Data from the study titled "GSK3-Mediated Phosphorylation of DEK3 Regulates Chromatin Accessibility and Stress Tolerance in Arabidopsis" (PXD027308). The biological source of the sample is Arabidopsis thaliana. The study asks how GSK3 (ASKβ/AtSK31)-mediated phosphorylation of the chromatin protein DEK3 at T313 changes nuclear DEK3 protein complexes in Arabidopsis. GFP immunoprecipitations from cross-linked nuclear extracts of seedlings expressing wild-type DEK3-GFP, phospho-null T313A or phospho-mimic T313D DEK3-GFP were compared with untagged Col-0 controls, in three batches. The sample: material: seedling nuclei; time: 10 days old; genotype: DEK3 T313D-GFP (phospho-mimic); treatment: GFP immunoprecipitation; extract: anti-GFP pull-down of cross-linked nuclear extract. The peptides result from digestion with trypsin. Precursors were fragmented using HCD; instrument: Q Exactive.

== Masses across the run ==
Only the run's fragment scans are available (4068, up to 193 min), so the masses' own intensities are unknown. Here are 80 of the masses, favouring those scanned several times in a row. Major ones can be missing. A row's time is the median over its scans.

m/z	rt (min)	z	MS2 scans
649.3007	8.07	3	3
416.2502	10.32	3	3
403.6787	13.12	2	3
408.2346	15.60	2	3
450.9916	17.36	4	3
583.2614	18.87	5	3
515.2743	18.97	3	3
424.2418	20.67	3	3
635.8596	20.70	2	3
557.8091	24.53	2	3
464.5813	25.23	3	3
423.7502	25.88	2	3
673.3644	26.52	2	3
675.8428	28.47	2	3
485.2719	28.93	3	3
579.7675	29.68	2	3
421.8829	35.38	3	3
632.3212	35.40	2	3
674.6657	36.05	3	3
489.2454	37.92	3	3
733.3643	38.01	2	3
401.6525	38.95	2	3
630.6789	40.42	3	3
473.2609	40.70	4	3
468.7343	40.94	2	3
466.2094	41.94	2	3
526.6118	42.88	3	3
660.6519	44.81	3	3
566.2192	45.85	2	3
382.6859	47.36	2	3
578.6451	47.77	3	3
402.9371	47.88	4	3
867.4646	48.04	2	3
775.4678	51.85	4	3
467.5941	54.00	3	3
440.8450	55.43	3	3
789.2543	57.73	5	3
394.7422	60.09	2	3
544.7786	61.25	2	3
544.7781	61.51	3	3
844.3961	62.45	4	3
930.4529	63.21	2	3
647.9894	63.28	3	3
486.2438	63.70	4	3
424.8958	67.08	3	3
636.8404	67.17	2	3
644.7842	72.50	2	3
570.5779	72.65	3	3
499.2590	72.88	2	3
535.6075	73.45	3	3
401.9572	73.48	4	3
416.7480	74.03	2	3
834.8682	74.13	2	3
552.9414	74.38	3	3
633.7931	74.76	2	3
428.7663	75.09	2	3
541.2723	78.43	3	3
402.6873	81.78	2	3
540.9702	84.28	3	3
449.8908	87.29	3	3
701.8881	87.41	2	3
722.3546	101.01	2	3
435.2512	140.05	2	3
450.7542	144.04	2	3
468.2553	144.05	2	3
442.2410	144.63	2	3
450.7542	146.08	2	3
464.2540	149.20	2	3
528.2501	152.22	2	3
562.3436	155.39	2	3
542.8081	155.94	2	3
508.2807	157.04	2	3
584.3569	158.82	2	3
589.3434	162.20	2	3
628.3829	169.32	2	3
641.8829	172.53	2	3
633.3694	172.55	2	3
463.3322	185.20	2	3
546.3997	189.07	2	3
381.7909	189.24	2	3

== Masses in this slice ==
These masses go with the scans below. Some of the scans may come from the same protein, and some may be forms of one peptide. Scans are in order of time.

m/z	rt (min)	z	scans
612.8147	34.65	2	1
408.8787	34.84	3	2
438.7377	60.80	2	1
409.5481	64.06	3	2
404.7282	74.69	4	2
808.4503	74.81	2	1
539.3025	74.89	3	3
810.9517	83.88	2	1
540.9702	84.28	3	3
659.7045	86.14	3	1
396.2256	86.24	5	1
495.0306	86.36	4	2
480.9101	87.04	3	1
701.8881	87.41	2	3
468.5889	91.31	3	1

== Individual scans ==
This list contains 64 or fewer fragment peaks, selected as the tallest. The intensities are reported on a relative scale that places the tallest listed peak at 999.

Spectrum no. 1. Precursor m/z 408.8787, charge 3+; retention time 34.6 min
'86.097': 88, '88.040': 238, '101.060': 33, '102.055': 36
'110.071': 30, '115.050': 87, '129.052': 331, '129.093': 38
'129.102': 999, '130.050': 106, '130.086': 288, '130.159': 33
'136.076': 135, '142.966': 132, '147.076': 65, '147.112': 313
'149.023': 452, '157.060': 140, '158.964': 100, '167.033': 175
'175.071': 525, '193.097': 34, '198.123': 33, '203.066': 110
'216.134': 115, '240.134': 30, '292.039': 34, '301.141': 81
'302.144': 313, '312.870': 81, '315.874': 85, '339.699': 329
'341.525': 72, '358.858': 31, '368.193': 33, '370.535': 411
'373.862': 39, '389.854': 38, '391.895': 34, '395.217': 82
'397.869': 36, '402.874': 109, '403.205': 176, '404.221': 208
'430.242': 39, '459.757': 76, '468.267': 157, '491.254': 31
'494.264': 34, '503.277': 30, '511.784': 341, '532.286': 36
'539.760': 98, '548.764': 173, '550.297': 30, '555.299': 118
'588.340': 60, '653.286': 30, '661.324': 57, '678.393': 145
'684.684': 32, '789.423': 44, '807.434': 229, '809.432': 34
Match: DSSKEFRVEK
Confidence: very high
Source protein: DEK domain-containing chromatin-associated protein 3 (DEK3, Q9SUA1)
Fragment assignments:
147.11,y1
678.39,y5
339.70,y5++
807.43,y6
404.22,y6++
468.27,y7++
511.78,y8++
341.53,y8+++
555.30,y9++
370.54,y9+++
203.07,b2
539.76,b9++
129.10,y1-H2O
130.09,y1-NH3
789.42,y6-H2O
395.22,y6-H2O++
459.76,y7-NH3++
88.04,a1
175.07,a2
402.87,parent-H2O+++
403.21,parent-NH3+++
198.12,SK-H2O internal
216.13,SK internal
532.29,EFRV internal
102.06,E immonium

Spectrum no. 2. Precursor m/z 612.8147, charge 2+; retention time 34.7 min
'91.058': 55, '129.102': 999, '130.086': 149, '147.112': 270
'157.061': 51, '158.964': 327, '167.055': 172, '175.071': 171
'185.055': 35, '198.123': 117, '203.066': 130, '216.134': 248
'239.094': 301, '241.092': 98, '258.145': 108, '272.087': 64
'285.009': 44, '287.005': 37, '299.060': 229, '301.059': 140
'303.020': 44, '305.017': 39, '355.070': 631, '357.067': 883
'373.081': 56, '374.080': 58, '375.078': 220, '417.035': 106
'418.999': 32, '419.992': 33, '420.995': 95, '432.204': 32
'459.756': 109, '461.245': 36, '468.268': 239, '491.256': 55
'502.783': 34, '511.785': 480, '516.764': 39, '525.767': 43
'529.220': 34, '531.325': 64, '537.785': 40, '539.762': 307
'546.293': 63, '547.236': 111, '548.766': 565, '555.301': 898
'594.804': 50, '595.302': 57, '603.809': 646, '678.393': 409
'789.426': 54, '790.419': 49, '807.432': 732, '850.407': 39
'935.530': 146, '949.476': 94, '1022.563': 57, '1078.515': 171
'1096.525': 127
Same neutral mass as scan 1, at another charge and at about the same time. The peaks in common include scan 1's b2, b9++, y1, y5, y6, y7++, y8++ and y9++.
Match: DSSKEFRVEK
Confidence: very high
Source protein: DEK domain-containing chromatin-associated protein 3 (DEK3, Q9SUA1)
Fragment assignments:
147.11,y1
531.33,y4
678.39,y5
807.43,y6
935.53,y7
468.27,y7++
1022.56,y8
511.79,y8++
555.30,y9++
203.07,b2
547.24,b5
850.41,b7
949.48,b8
1078.52,b9
539.76,b9++
129.10,y1-H2O
130.09,y1-NH3
258.15,y2-H2O
789.43,y6-H2O
459.76,y7-NH3++
502.78,y8-H2O++
546.29,y9-H2O++
185.06,b2-H2O
272.09,b3-H2O
529.22,b5-H2O
175.07,a2
603.81,parent-H2O++
198.12,SK-H2O internal
216.13,SK internal

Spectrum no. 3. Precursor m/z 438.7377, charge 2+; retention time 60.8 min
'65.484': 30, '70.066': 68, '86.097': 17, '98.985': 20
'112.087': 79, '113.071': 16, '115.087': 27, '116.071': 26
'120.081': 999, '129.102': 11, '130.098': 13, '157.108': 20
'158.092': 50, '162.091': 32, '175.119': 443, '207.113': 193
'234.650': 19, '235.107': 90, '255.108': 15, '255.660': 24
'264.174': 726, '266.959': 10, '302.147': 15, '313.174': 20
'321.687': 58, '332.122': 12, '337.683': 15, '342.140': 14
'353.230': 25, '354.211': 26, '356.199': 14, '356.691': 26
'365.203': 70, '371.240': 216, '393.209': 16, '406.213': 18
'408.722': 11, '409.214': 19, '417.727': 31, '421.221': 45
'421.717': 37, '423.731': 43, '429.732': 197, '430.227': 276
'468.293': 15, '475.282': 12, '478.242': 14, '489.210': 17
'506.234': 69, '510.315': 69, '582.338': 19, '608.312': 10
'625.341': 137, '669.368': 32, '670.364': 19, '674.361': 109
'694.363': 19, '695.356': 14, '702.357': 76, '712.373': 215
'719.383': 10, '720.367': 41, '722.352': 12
Match: FSDRPVR
Confidence: very high
Source protein: DEK domain-containing chromatin-associated protein 3 (DEK3, Q9SUA1) (or a close relative)
Fragment assignments:
175.12,y1
371.24,y3
264.17,y4++
321.69,y5++
365.20,y6++
235.11,b2
506.23,b4
302.15,b5++
702.36,b6
157.11,y1-H2O
158.09,y1-NH3
353.23,y3-H2O
354.21,y3-NH3
510.32,y4-NH3
255.66,y4-NH3++
625.34,y5-NH3
313.17,y5-NH3++
712.37,y6-NH3
356.20,y6-H2O++
356.69,y6-NH3++
332.12,b3-H2O
489.21,b4-NH3
207.11,a2
478.24,a4
674.36,a6
429.73,parent-H2O++
430.23,parent-NH3++
70.07,P immonium
112.09,R-NH3 immonium
120.08,F immonium

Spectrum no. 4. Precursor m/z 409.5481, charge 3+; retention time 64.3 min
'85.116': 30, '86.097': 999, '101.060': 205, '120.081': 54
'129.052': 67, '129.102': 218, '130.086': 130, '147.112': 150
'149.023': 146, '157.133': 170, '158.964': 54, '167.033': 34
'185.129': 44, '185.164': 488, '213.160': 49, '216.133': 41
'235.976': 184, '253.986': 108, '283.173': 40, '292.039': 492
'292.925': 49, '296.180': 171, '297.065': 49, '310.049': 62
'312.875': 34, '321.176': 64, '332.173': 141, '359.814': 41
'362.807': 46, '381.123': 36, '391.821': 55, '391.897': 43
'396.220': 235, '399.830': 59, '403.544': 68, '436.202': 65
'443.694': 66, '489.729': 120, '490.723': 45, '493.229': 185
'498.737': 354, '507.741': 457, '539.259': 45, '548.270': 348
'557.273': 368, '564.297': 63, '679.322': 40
Match: LVALIDKDSSK + a calcium ion in place of two protons (+37.947 Da) (site open)
Confidence: high
Source protein: DEK domain-containing chromatin-associated protein 3 (DEK3, Q9SUA1)
Fragment assignments:
147.11,y1
321.18,y3
436.20,y4
564.30,y5
507.74,y9++
557.27,y10++
213.16,b2
396.22,b7++
129.10,y1-H2O
130.09,y1-NH3
216.13,y2-H2O
498.74,y9-H2O++
548.27,y10-H2O++
185.16,a2
403.54,parent-H2O+++
157.13,AL-CO internal
185.13,AL internal
86.10,L/I immonium

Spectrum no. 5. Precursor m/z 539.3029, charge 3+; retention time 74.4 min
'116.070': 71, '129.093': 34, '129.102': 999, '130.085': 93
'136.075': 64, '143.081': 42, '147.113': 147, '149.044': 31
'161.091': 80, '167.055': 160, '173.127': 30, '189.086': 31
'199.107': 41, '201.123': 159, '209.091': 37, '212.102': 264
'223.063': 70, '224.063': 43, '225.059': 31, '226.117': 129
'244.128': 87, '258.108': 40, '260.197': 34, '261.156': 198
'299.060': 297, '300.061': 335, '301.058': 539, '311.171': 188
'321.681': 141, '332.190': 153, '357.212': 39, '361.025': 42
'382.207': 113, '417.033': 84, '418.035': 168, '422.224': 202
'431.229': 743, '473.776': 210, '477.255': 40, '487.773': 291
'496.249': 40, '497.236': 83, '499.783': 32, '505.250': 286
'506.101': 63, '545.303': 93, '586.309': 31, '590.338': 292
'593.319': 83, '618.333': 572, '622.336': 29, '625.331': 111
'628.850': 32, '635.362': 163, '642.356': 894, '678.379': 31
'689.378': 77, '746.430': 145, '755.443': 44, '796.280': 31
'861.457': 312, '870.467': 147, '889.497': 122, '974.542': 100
Match: GRGAYLKDIPNVANK
Confidence: very high
Source protein: DEK domain-containing chromatin-associated protein 3 (DEK3, Q9SUA1)
Fragment assignments:
147.11,y1
261.16,y2
332.19,y3
545.30,y5
642.36,y6
321.68,y6++
755.44,y7
870.47,y8
499.78,y9++
505.25,b5
618.33,b6
746.43,b7
861.46,b8
431.23,b8++
974.54,b9
487.77,b9++
593.32,b11++
678.38,b13++
129.10,y1-H2O
130.09,y1-NH3
244.13,y2-NH3
625.33,y6-NH3
628.85,y11-H2O++
422.22,b8-H2O++
477.26,a5
590.34,a6
212.10,PN internal
311.17,PNV internal
357.21,LKD internal
382.21,PNVA internal
496.25,PNVAN internal
136.08,Y immonium

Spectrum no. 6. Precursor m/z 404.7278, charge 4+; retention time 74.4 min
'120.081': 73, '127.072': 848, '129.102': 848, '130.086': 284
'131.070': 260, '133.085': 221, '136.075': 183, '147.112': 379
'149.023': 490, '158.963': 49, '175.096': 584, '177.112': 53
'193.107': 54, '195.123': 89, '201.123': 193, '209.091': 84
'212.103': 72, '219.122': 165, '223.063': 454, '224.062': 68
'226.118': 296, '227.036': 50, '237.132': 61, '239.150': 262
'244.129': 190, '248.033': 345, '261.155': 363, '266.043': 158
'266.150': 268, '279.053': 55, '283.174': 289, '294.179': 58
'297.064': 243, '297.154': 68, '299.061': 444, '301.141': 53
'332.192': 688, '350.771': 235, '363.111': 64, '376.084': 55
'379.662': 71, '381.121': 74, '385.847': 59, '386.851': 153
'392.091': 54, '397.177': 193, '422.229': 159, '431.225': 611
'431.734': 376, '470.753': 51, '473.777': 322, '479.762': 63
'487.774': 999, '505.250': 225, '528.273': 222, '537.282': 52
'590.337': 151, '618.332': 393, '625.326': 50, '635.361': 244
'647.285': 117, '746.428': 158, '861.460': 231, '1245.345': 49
Same neutral mass as scan 5, in a different charge state and at about the same time. The peaks in common include scan 5's b5, b6, b7, b8, b9++, y1, y2 and y3.
Match: GRGAYLKDIPNVANK
Confidence: very high
Source protein: DEK domain-containing chromatin-associated protein 3 (DEK3, Q9SUA1)
Fragment assignments:
147.11,y1
261.16,y2
332.19,y3
505.25,b5
618.33,b6
746.43,b7
861.46,b8
487.77,b9++
129.10,y1-H2O
130.09,y1-NH3
244.13,y2-NH3
528.27,y5-NH3
625.33,y6-NH3
127.07,b3-H2O++
422.23,b8-H2O++
590.34,a6
212.10,PN internal
136.08,Y immonium

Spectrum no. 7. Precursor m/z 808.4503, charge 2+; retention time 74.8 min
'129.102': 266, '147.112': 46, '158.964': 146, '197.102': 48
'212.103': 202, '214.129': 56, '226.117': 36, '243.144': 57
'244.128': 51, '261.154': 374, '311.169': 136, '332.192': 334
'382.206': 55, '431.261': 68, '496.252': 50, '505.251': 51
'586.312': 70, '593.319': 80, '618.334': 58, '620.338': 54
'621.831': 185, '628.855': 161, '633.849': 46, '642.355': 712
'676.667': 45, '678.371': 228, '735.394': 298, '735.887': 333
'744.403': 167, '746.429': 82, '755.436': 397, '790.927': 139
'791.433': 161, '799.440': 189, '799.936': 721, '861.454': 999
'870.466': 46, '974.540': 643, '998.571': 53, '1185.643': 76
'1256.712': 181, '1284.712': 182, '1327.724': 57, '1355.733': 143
Same neutral mass as scan 5, at another charge and at about the same time. Shared peaks include that scan's b11++, b13++, y1, y2, y3, y6, y7 and y8.
Match: GRGAYLKDIPNVANK
Confidence: very high
Source protein: DEK domain-containing chromatin-associated protein 3 (DEK3, Q9SUA1)
Fragment assignments:
147.11,y1
261.15,y2
332.19,y3
431.26,y4
642.36,y6
755.44,y7
870.47,y8
214.13,b2
505.25,b5
618.33,b6
746.43,b7
861.45,b8
974.54,b9
1185.64,b11
593.32,b11++
1284.71,b12
1355.73,b13
678.37,b13++
735.39,b14++
129.10,y1-H2O
243.14,y2-H2O
244.13,y2-NH3
628.86,y11-H2O++
1327.72,y12-H2O
197.10,b2-NH3
633.85,b12-H2O++
1256.71,a12
799.44,parent-H2O++
799.94,parent-NH3++
212.10,PN internal
311.17,PNV internal
382.21,PNVA internal
496.25,PNVAN internal

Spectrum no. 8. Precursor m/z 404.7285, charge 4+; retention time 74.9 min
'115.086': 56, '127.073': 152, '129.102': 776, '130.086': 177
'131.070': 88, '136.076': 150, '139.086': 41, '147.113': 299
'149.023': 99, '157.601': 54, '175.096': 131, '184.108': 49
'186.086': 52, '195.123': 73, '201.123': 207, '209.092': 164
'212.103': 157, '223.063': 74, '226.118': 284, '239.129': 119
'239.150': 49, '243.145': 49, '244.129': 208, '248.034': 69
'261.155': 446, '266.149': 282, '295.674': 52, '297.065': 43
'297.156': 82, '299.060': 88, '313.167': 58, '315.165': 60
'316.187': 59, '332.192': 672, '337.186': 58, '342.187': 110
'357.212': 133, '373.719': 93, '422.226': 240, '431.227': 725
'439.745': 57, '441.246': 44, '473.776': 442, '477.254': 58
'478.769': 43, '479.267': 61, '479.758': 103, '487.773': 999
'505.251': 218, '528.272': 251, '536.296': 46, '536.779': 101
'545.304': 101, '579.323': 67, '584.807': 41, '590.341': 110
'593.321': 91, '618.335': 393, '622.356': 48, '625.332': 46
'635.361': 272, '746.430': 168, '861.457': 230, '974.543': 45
The same neutral mass as scan 7, at another charge and at about the same time. Shared peaks include scan 7's b6, b7, b8, b9, b11++, y1, y2 and y3.
Match: GRGAYLKDIPNVANK
Confidence: very high
Source protein: DEK domain-containing chromatin-associated protein 3 (DEK3, Q9SUA1)
Fragment assignments:
147.11,y1
261.16,y2
332.19,y3
545.30,y5
342.19,b4
505.25,b5
618.34,b6
746.43,b7
373.72,b7++
861.46,b8
431.23,b8++
974.54,b9
487.77,b9++
536.30,b10++
593.32,b11++
129.10,y1-H2O
130.09,y1-NH3
243.15,y2-H2O
244.13,y2-NH3
315.17,y3-NH3
528.27,y5-NH3
625.33,y6-NH3
313.17,y6-NH3++
127.07,b3-H2O++
422.23,b8-H2O++
478.77,b9-H2O++
584.81,b11-NH3++
477.25,a5
590.34,a6
184.11,PN-CO internal
186.09,AN internal
212.10,PN internal
357.21,LKD internal
136.08,Y immonium

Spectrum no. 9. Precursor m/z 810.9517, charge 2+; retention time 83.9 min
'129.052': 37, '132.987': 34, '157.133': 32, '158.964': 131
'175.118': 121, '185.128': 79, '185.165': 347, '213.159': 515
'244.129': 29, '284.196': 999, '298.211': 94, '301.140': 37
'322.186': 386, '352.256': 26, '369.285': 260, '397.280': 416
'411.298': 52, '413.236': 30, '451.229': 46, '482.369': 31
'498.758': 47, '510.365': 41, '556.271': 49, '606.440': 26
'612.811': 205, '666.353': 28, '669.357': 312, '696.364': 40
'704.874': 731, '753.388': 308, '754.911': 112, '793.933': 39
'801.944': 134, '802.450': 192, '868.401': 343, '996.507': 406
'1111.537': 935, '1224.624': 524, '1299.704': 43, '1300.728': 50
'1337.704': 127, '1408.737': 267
Match: LVALIDKDSSKEFR
Confidence: very high
Source protein: DEK domain-containing chromatin-associated protein 3 (DEK3, Q9SUA1)
Fragment assignments:
175.12,y1
322.19,y2
451.23,y3
666.35,y5
753.39,y6
996.51,y8
498.76,y8++
1111.54,y9
556.27,y9++
1224.62,y10
612.81,y10++
1337.70,y11
669.36,y11++
1408.74,y12
704.87,y12++
213.16,b2
284.20,b3
397.28,b4
510.37,b5
1299.70,b12
696.36,y12-NH3++
185.17,a2
369.29,a4
482.37,a5
801.94,parent-H2O++
157.13,AL-CO internal
185.13,AL internal
244.13,DK internal
298.21,ALI internal
413.24,ALID internal
802.45,parent-H2O++ M+1

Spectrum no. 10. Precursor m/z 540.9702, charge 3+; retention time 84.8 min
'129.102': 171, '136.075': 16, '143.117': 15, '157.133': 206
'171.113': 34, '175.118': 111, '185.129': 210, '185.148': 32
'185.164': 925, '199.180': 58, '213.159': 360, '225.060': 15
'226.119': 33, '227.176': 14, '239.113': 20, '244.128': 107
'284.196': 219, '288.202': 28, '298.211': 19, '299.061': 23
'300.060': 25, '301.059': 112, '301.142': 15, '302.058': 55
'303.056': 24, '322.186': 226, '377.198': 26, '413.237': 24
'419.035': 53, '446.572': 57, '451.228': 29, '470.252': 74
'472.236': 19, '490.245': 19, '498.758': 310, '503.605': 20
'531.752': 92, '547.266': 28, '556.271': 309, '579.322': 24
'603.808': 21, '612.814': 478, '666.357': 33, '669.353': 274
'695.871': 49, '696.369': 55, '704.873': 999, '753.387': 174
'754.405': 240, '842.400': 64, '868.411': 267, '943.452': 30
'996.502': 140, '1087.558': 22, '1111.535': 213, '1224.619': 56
The same neutral mass as scan 9, in a different charge state. The peaks in common include that scan's y8, y8++, y9, y9++, y10, y10++, y11++ and y12++.
Match: LVALIDKDSSKEFR
Confidence: very high
Source protein: DEK domain-containing chromatin-associated protein 3 (DEK3, Q9SUA1)
Fragment assignments:
175.12,y1
322.19,y2
451.23,y3
226.12,y3++
579.32,y4
666.36,y5
753.39,y6
377.20,y6++
868.41,y7
996.50,y8
498.76,y8++
1111.54,y9
556.27,y9++
1224.62,y10
612.81,y10++
669.35,y11++
446.57,y11+++
704.87,y12++
470.25,y12+++
754.41,y13++
213.16,b2
284.20,b3
490.25,y8-NH3++
547.27,y9-H2O++
603.81,y10-H2O++
695.87,y12-H2O++
185.16,a2
143.12,VA-CO internal
157.13,AL-CO internal
171.11,VA internal
185.13,AL internal
199.18,LI-CO internal
227.18,LI internal
244.13,DK internal
298.21,ALI internal
413.24,ALID internal
472.24,IDKD internal
696.37,y12-H2O++ M+1

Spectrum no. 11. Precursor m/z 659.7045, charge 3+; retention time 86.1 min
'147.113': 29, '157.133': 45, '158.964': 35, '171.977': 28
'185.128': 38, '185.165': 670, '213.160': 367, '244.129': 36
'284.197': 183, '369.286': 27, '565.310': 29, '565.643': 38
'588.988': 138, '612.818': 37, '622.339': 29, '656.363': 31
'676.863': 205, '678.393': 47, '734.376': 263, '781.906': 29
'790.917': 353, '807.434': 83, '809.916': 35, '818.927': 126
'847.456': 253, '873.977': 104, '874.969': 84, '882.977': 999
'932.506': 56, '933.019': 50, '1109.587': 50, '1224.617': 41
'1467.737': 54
Against scan 9, this peptide measures about 356.20 Da heavier. The peaks in common include that scan's b2 and b3. Moved by the same mass, divided by the ion's charge: scan 9's y2 to 678.39 (y5 here), y3 to 807.43 (y6 here), y6 to 1109.59 (y9 here), y8++ to 676.86 (y11++ here), y9 to 1467.74 (y12 here).
Match: LVALIDKDSSKEFRVEK
Confidence: very high
Source protein: DEK domain-containing chromatin-associated protein 3 (DEK3, Q9SUA1)
Fragment assignments:
147.11,y1
678.39,y5
807.43,y6
1109.59,y9
1224.62,y10
612.82,y10++
676.86,y11++
1467.74,y12
734.38,y12++
790.92,y13++
847.46,y14++
565.31,y14+++
882.98,y15++
588.99,y15+++
932.51,y16++
213.16,b2
284.20,b3
781.91,y13-H2O++
873.98,y15-H2O++
185.17,a2
157.13,AL-CO internal
185.13,AL internal
244.13,DK internal
565.64,y14+++ M+1

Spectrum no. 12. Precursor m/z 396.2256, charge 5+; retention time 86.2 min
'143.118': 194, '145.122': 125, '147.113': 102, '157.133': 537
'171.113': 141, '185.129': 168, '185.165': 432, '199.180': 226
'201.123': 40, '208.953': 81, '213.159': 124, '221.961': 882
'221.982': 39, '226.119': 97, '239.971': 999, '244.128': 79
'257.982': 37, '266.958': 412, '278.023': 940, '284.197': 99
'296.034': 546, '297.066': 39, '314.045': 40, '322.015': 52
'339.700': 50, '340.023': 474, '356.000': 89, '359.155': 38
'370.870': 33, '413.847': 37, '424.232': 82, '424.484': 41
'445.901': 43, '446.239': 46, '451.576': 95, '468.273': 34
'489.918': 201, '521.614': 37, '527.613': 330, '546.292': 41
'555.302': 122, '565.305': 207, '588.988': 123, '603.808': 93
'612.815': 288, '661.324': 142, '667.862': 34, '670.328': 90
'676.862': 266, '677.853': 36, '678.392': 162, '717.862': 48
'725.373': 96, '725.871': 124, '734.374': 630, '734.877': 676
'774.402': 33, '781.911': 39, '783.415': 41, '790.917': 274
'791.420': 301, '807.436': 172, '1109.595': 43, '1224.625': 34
The same neutral mass as scan 11, in a different charge state and at about the same time. The peaks in common include that scan's y9, y10, y10++, y11++, y12++, y13++, y14+++ and y15+++.
Match: LVALIDKDSSKEFRVEK
Confidence: very high
Source protein: DEK domain-containing chromatin-associated protein 3 (DEK3, Q9SUA1)
Fragment assignments:
147.11,y1
678.39,y5
339.70,y5++
807.44,y6
468.27,y7++
1109.60,y9
555.30,y9++
1224.63,y10
612.82,y10++
676.86,y11++
451.58,y11+++
734.37,y12++
489.92,y12+++
790.92,y13++
527.61,y13+++
565.31,y14+++
588.99,y15+++
213.16,b2
284.20,b3
546.29,y9-H2O++
603.81,y10-H2O++
667.86,y11-H2O++
725.37,y12-H2O++
781.91,y13-H2O++
185.17,a2
359.16,DKD internal
725.87,y12-H2O++ M+1
734.88,y12++ M+1
791.42,y13++ M+1

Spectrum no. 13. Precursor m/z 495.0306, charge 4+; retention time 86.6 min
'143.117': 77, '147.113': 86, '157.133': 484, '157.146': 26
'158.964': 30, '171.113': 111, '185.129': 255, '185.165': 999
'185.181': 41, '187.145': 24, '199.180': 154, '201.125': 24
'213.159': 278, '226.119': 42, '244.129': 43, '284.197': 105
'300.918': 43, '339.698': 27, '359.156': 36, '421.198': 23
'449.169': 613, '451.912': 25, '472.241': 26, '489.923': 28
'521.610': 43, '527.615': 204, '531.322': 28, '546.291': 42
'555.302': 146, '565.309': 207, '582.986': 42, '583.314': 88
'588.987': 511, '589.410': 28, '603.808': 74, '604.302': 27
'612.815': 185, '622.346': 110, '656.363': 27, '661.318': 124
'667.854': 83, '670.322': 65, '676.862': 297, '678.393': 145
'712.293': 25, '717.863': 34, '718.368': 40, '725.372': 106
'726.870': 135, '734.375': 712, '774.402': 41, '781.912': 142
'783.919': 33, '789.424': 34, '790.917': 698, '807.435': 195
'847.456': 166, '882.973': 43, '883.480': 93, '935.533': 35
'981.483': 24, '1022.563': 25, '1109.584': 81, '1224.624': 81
The same neutral mass as scan 11, at another charge and at about the same time. Shared peaks include scan 11's y10++, y11++, y12++, y13++, y14++, y14+++, y15++ and y15+++.
Match: LVALIDKDSSKEFRVEK
Confidence: very high
Source protein: DEK domain-containing chromatin-associated protein 3 (DEK3, Q9SUA1)
Fragment assignments:
147.11,y1
531.32,y4
678.39,y5
339.70,y5++
807.44,y6
935.53,y7
1022.56,y8
555.30,y9++
1224.62,y10
612.82,y10++
676.86,y11++
734.38,y12++
489.92,y12+++
790.92,y13++
527.62,y13+++
847.46,y14++
565.31,y14+++
882.97,y15++
588.99,y15+++
213.16,b2
284.20,b3
789.42,y6-H2O
546.29,y9-H2O++
603.81,y10-H2O++
604.30,y10-NH3++
667.85,y11-H2O++
725.37,y12-H2O++
781.91,y13-H2O++
185.17,a2
143.12,VA-CO internal
157.13,AL-CO internal
171.11,VA internal
185.13,AL internal
244.13,DK internal
359.16,DKD internal
472.24,IDKD internal

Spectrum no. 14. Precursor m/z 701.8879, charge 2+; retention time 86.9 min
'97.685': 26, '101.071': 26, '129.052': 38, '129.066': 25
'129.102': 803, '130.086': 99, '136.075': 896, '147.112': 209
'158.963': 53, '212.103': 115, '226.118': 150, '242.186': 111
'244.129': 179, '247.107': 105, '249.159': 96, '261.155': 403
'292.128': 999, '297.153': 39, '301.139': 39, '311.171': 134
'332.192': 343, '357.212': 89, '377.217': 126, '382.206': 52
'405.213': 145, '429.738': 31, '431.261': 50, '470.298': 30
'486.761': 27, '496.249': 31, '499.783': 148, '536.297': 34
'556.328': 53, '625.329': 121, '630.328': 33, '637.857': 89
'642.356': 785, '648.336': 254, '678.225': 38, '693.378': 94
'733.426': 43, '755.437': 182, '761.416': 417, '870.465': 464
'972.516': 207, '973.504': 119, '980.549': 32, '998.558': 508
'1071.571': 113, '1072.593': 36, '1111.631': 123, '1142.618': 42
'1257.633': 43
Against scan 6, the neutral mass is about 213.12 Da lighter. Recurring here: that scan's y1, y2 and y3. Moved by the same mass: scan 6's b5 to 292.13 (b3 here), b6 to 405.21 (b4 here), b8 to 648.34 (b6 here).
Match: GAYLKDIPNVANK
Confidence: very high
Source protein: DEK domain-containing chromatin-associated protein 3 (DEK3, Q9SUA1)
Fragment assignments:
147.11,y1
261.16,y2
332.19,y3
431.26,y4
642.36,y6
755.44,y7
870.47,y8
998.56,y9
499.78,y9++
1111.63,y10
556.33,y10++
637.86,y11++
129.07,b2
292.13,b3
405.21,b4
648.34,b6
761.42,b7
429.74,b8++
972.52,b9
486.76,b9++
1071.57,b10
536.30,b10++
1142.62,b11
129.10,y1-H2O
130.09,y1-NH3
244.13,y2-NH3
625.33,y6-NH3
980.55,y9-H2O
630.33,b6-H2O
101.07,a2
377.22,a4
733.43,a7
693.38,parent-NH3++
212.10,PN internal
242.19,LK internal
311.17,PNV internal
357.21,LKD internal
382.21,PNVA internal
470.30,LKDI internal
496.25,PNVAN internal
136.08,Y immonium

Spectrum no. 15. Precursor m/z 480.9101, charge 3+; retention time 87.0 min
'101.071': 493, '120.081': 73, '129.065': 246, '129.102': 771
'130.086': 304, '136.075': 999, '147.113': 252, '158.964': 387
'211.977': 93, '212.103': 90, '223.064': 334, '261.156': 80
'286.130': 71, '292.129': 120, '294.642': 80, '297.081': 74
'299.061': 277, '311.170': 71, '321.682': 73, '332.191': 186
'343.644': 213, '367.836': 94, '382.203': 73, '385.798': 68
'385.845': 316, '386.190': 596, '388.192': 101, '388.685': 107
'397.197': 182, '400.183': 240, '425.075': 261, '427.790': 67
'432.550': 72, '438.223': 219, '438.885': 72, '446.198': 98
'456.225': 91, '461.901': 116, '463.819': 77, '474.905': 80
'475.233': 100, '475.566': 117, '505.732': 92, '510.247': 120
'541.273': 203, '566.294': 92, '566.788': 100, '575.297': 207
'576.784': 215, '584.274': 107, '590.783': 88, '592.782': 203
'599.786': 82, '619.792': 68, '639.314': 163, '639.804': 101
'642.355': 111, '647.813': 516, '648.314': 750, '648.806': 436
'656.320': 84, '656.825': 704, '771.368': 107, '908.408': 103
Compared with scan 14, the neutral mass is about 37.95 Da heavier. Shared peaks include that scan's b2, b3, y1, y2, y3 and y6. Shifted by that mass, divided by the ion's charge: scan 14's b9++ to 505.73, y8 to 908.41, y10++ to 575.30, y11++ to 656.83.
Match: GAYLKDIPNVANK with a calcium ion in place of two protons (+37.947 Da); the site is not settled
Confidence: high
Source protein: DEK domain-containing chromatin-associated protein 3 (DEK3, Q9SUA1)
Fragment assignments:
147.11,y1
261.16,y2
332.19,y3
642.36,y6
321.68,y6++
908.41,y8
575.30,y10++
656.83,y11++
438.22,y11+++
461.90,y12+++
129.07,b2
292.13,b3
343.64,b6++
400.18,b7++
505.73,b9++
590.78,b11++
647.81,b12++
129.10,y1-H2O
130.09,y1-NH3
446.20,y8-NH3++
510.25,y9-NH3++
566.29,y10-H2O++
566.79,y10-NH3++
648.31,y11-NH3++
101.07,a2
474.91,parent-H2O+++
475.23,parent-NH3+++
212.10,PN internal
311.17,PNV internal
136.08,Y immonium
475.57,parent-NH3+++ M+1

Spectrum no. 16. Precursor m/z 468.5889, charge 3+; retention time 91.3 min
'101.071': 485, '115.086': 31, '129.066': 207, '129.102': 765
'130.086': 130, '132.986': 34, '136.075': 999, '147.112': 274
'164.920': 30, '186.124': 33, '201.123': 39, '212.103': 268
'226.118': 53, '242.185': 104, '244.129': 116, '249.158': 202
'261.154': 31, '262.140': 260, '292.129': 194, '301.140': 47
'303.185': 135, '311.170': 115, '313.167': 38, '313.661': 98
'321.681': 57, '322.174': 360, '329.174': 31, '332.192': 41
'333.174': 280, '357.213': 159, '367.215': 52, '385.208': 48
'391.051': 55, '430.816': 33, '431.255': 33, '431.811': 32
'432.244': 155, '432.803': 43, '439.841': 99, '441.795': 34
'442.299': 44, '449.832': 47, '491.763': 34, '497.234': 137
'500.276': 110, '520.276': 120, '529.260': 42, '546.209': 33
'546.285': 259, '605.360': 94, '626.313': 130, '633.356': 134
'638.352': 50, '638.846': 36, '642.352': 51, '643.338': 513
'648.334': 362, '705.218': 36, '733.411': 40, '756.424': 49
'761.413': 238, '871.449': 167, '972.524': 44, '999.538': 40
Against scan 14, this peptide measures about 0.98 Da heavier. Recurring here: that scan's b2, b3, b6, b7, b9 and y1. Shifted by that mass: scan 14's y2 to 262.14, y3 to 333.17, y4 to 432.24, y6 to 643.34, y7 to 756.42.
Match: GAYLKDIPNVAN[Deamidated]K
Confidence: very high
Source protein: DEK domain-containing chromatin-associated protein 3 (DEK3, Q9SUA1)
Fragment assignments:
147.11,y1
262.14,y2
333.17,y3
432.24,y4
546.29,y5
643.34,y6
322.17,y6++
756.42,y7
871.45,y8
999.54,y9
500.28,y9++
638.35,y11++
129.07,b2
292.13,b3
648.33,b6
761.41,b7
972.52,b9
129.10,y1-H2O
130.09,y1-NH3
244.13,y2-H2O
529.26,y5-NH3
626.31,y6-NH3
313.66,y6-NH3++
491.76,y9-NH3++
101.07,a2
212.10,PN internal
242.19,LK internal
311.17,PNV internal
357.21,LKD internal
497.23,PNVAN[Deamidated] internal
520.28,YLKD internal
136.08,Y immonium

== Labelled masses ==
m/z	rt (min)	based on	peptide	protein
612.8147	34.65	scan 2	DSSKEFRVEK	DEK3
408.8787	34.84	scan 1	DSSKEFRVEK	DEK3
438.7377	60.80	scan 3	FSDRPVR	DEK3 (or a close relative)
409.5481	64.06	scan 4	LVALIDKDSSK and a calcium ion in place of two protons (+37.947 Da), position not fixed by the fragments	DEK3
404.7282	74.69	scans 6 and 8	GRGAYLKDIPNVANK	DEK3
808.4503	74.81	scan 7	GRGAYLKDIPNVANK	DEK3
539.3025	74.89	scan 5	GRGAYLKDIPNVANK	DEK3
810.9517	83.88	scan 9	LVALIDKDSSKEFR	DEK3
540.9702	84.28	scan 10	LVALIDKDSSKEFR	DEK3
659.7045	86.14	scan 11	LVALIDKDSSKEFRVEK	DEK3
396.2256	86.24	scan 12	LVALIDKDSSKEFRVEK	DEK3
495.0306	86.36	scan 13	LVALIDKDSSKEFRVEK	DEK3
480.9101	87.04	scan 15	GAYLKDIPNVANK and a calcium ion in place of two protons (+37.947 Da), position not fixed by the fragments	DEK3
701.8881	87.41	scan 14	GAYLKDIPNVANK	DEK3
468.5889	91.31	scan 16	GAYLKDIPNVAN[Deamidated]K	DEK3

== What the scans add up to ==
- Scans 1, 2, 3, 4, 5, 6, 7, 8, 9, 10, 11, 12, 13, 14, 15 and 16: 7 peptides of DEK domain-containing chromatin-associated protein 3 (DEK3, Q9SUA1). These scans cover residues 315-321 and 329-360 of its 763 residues. 1 of the peptides could also come from a close relative.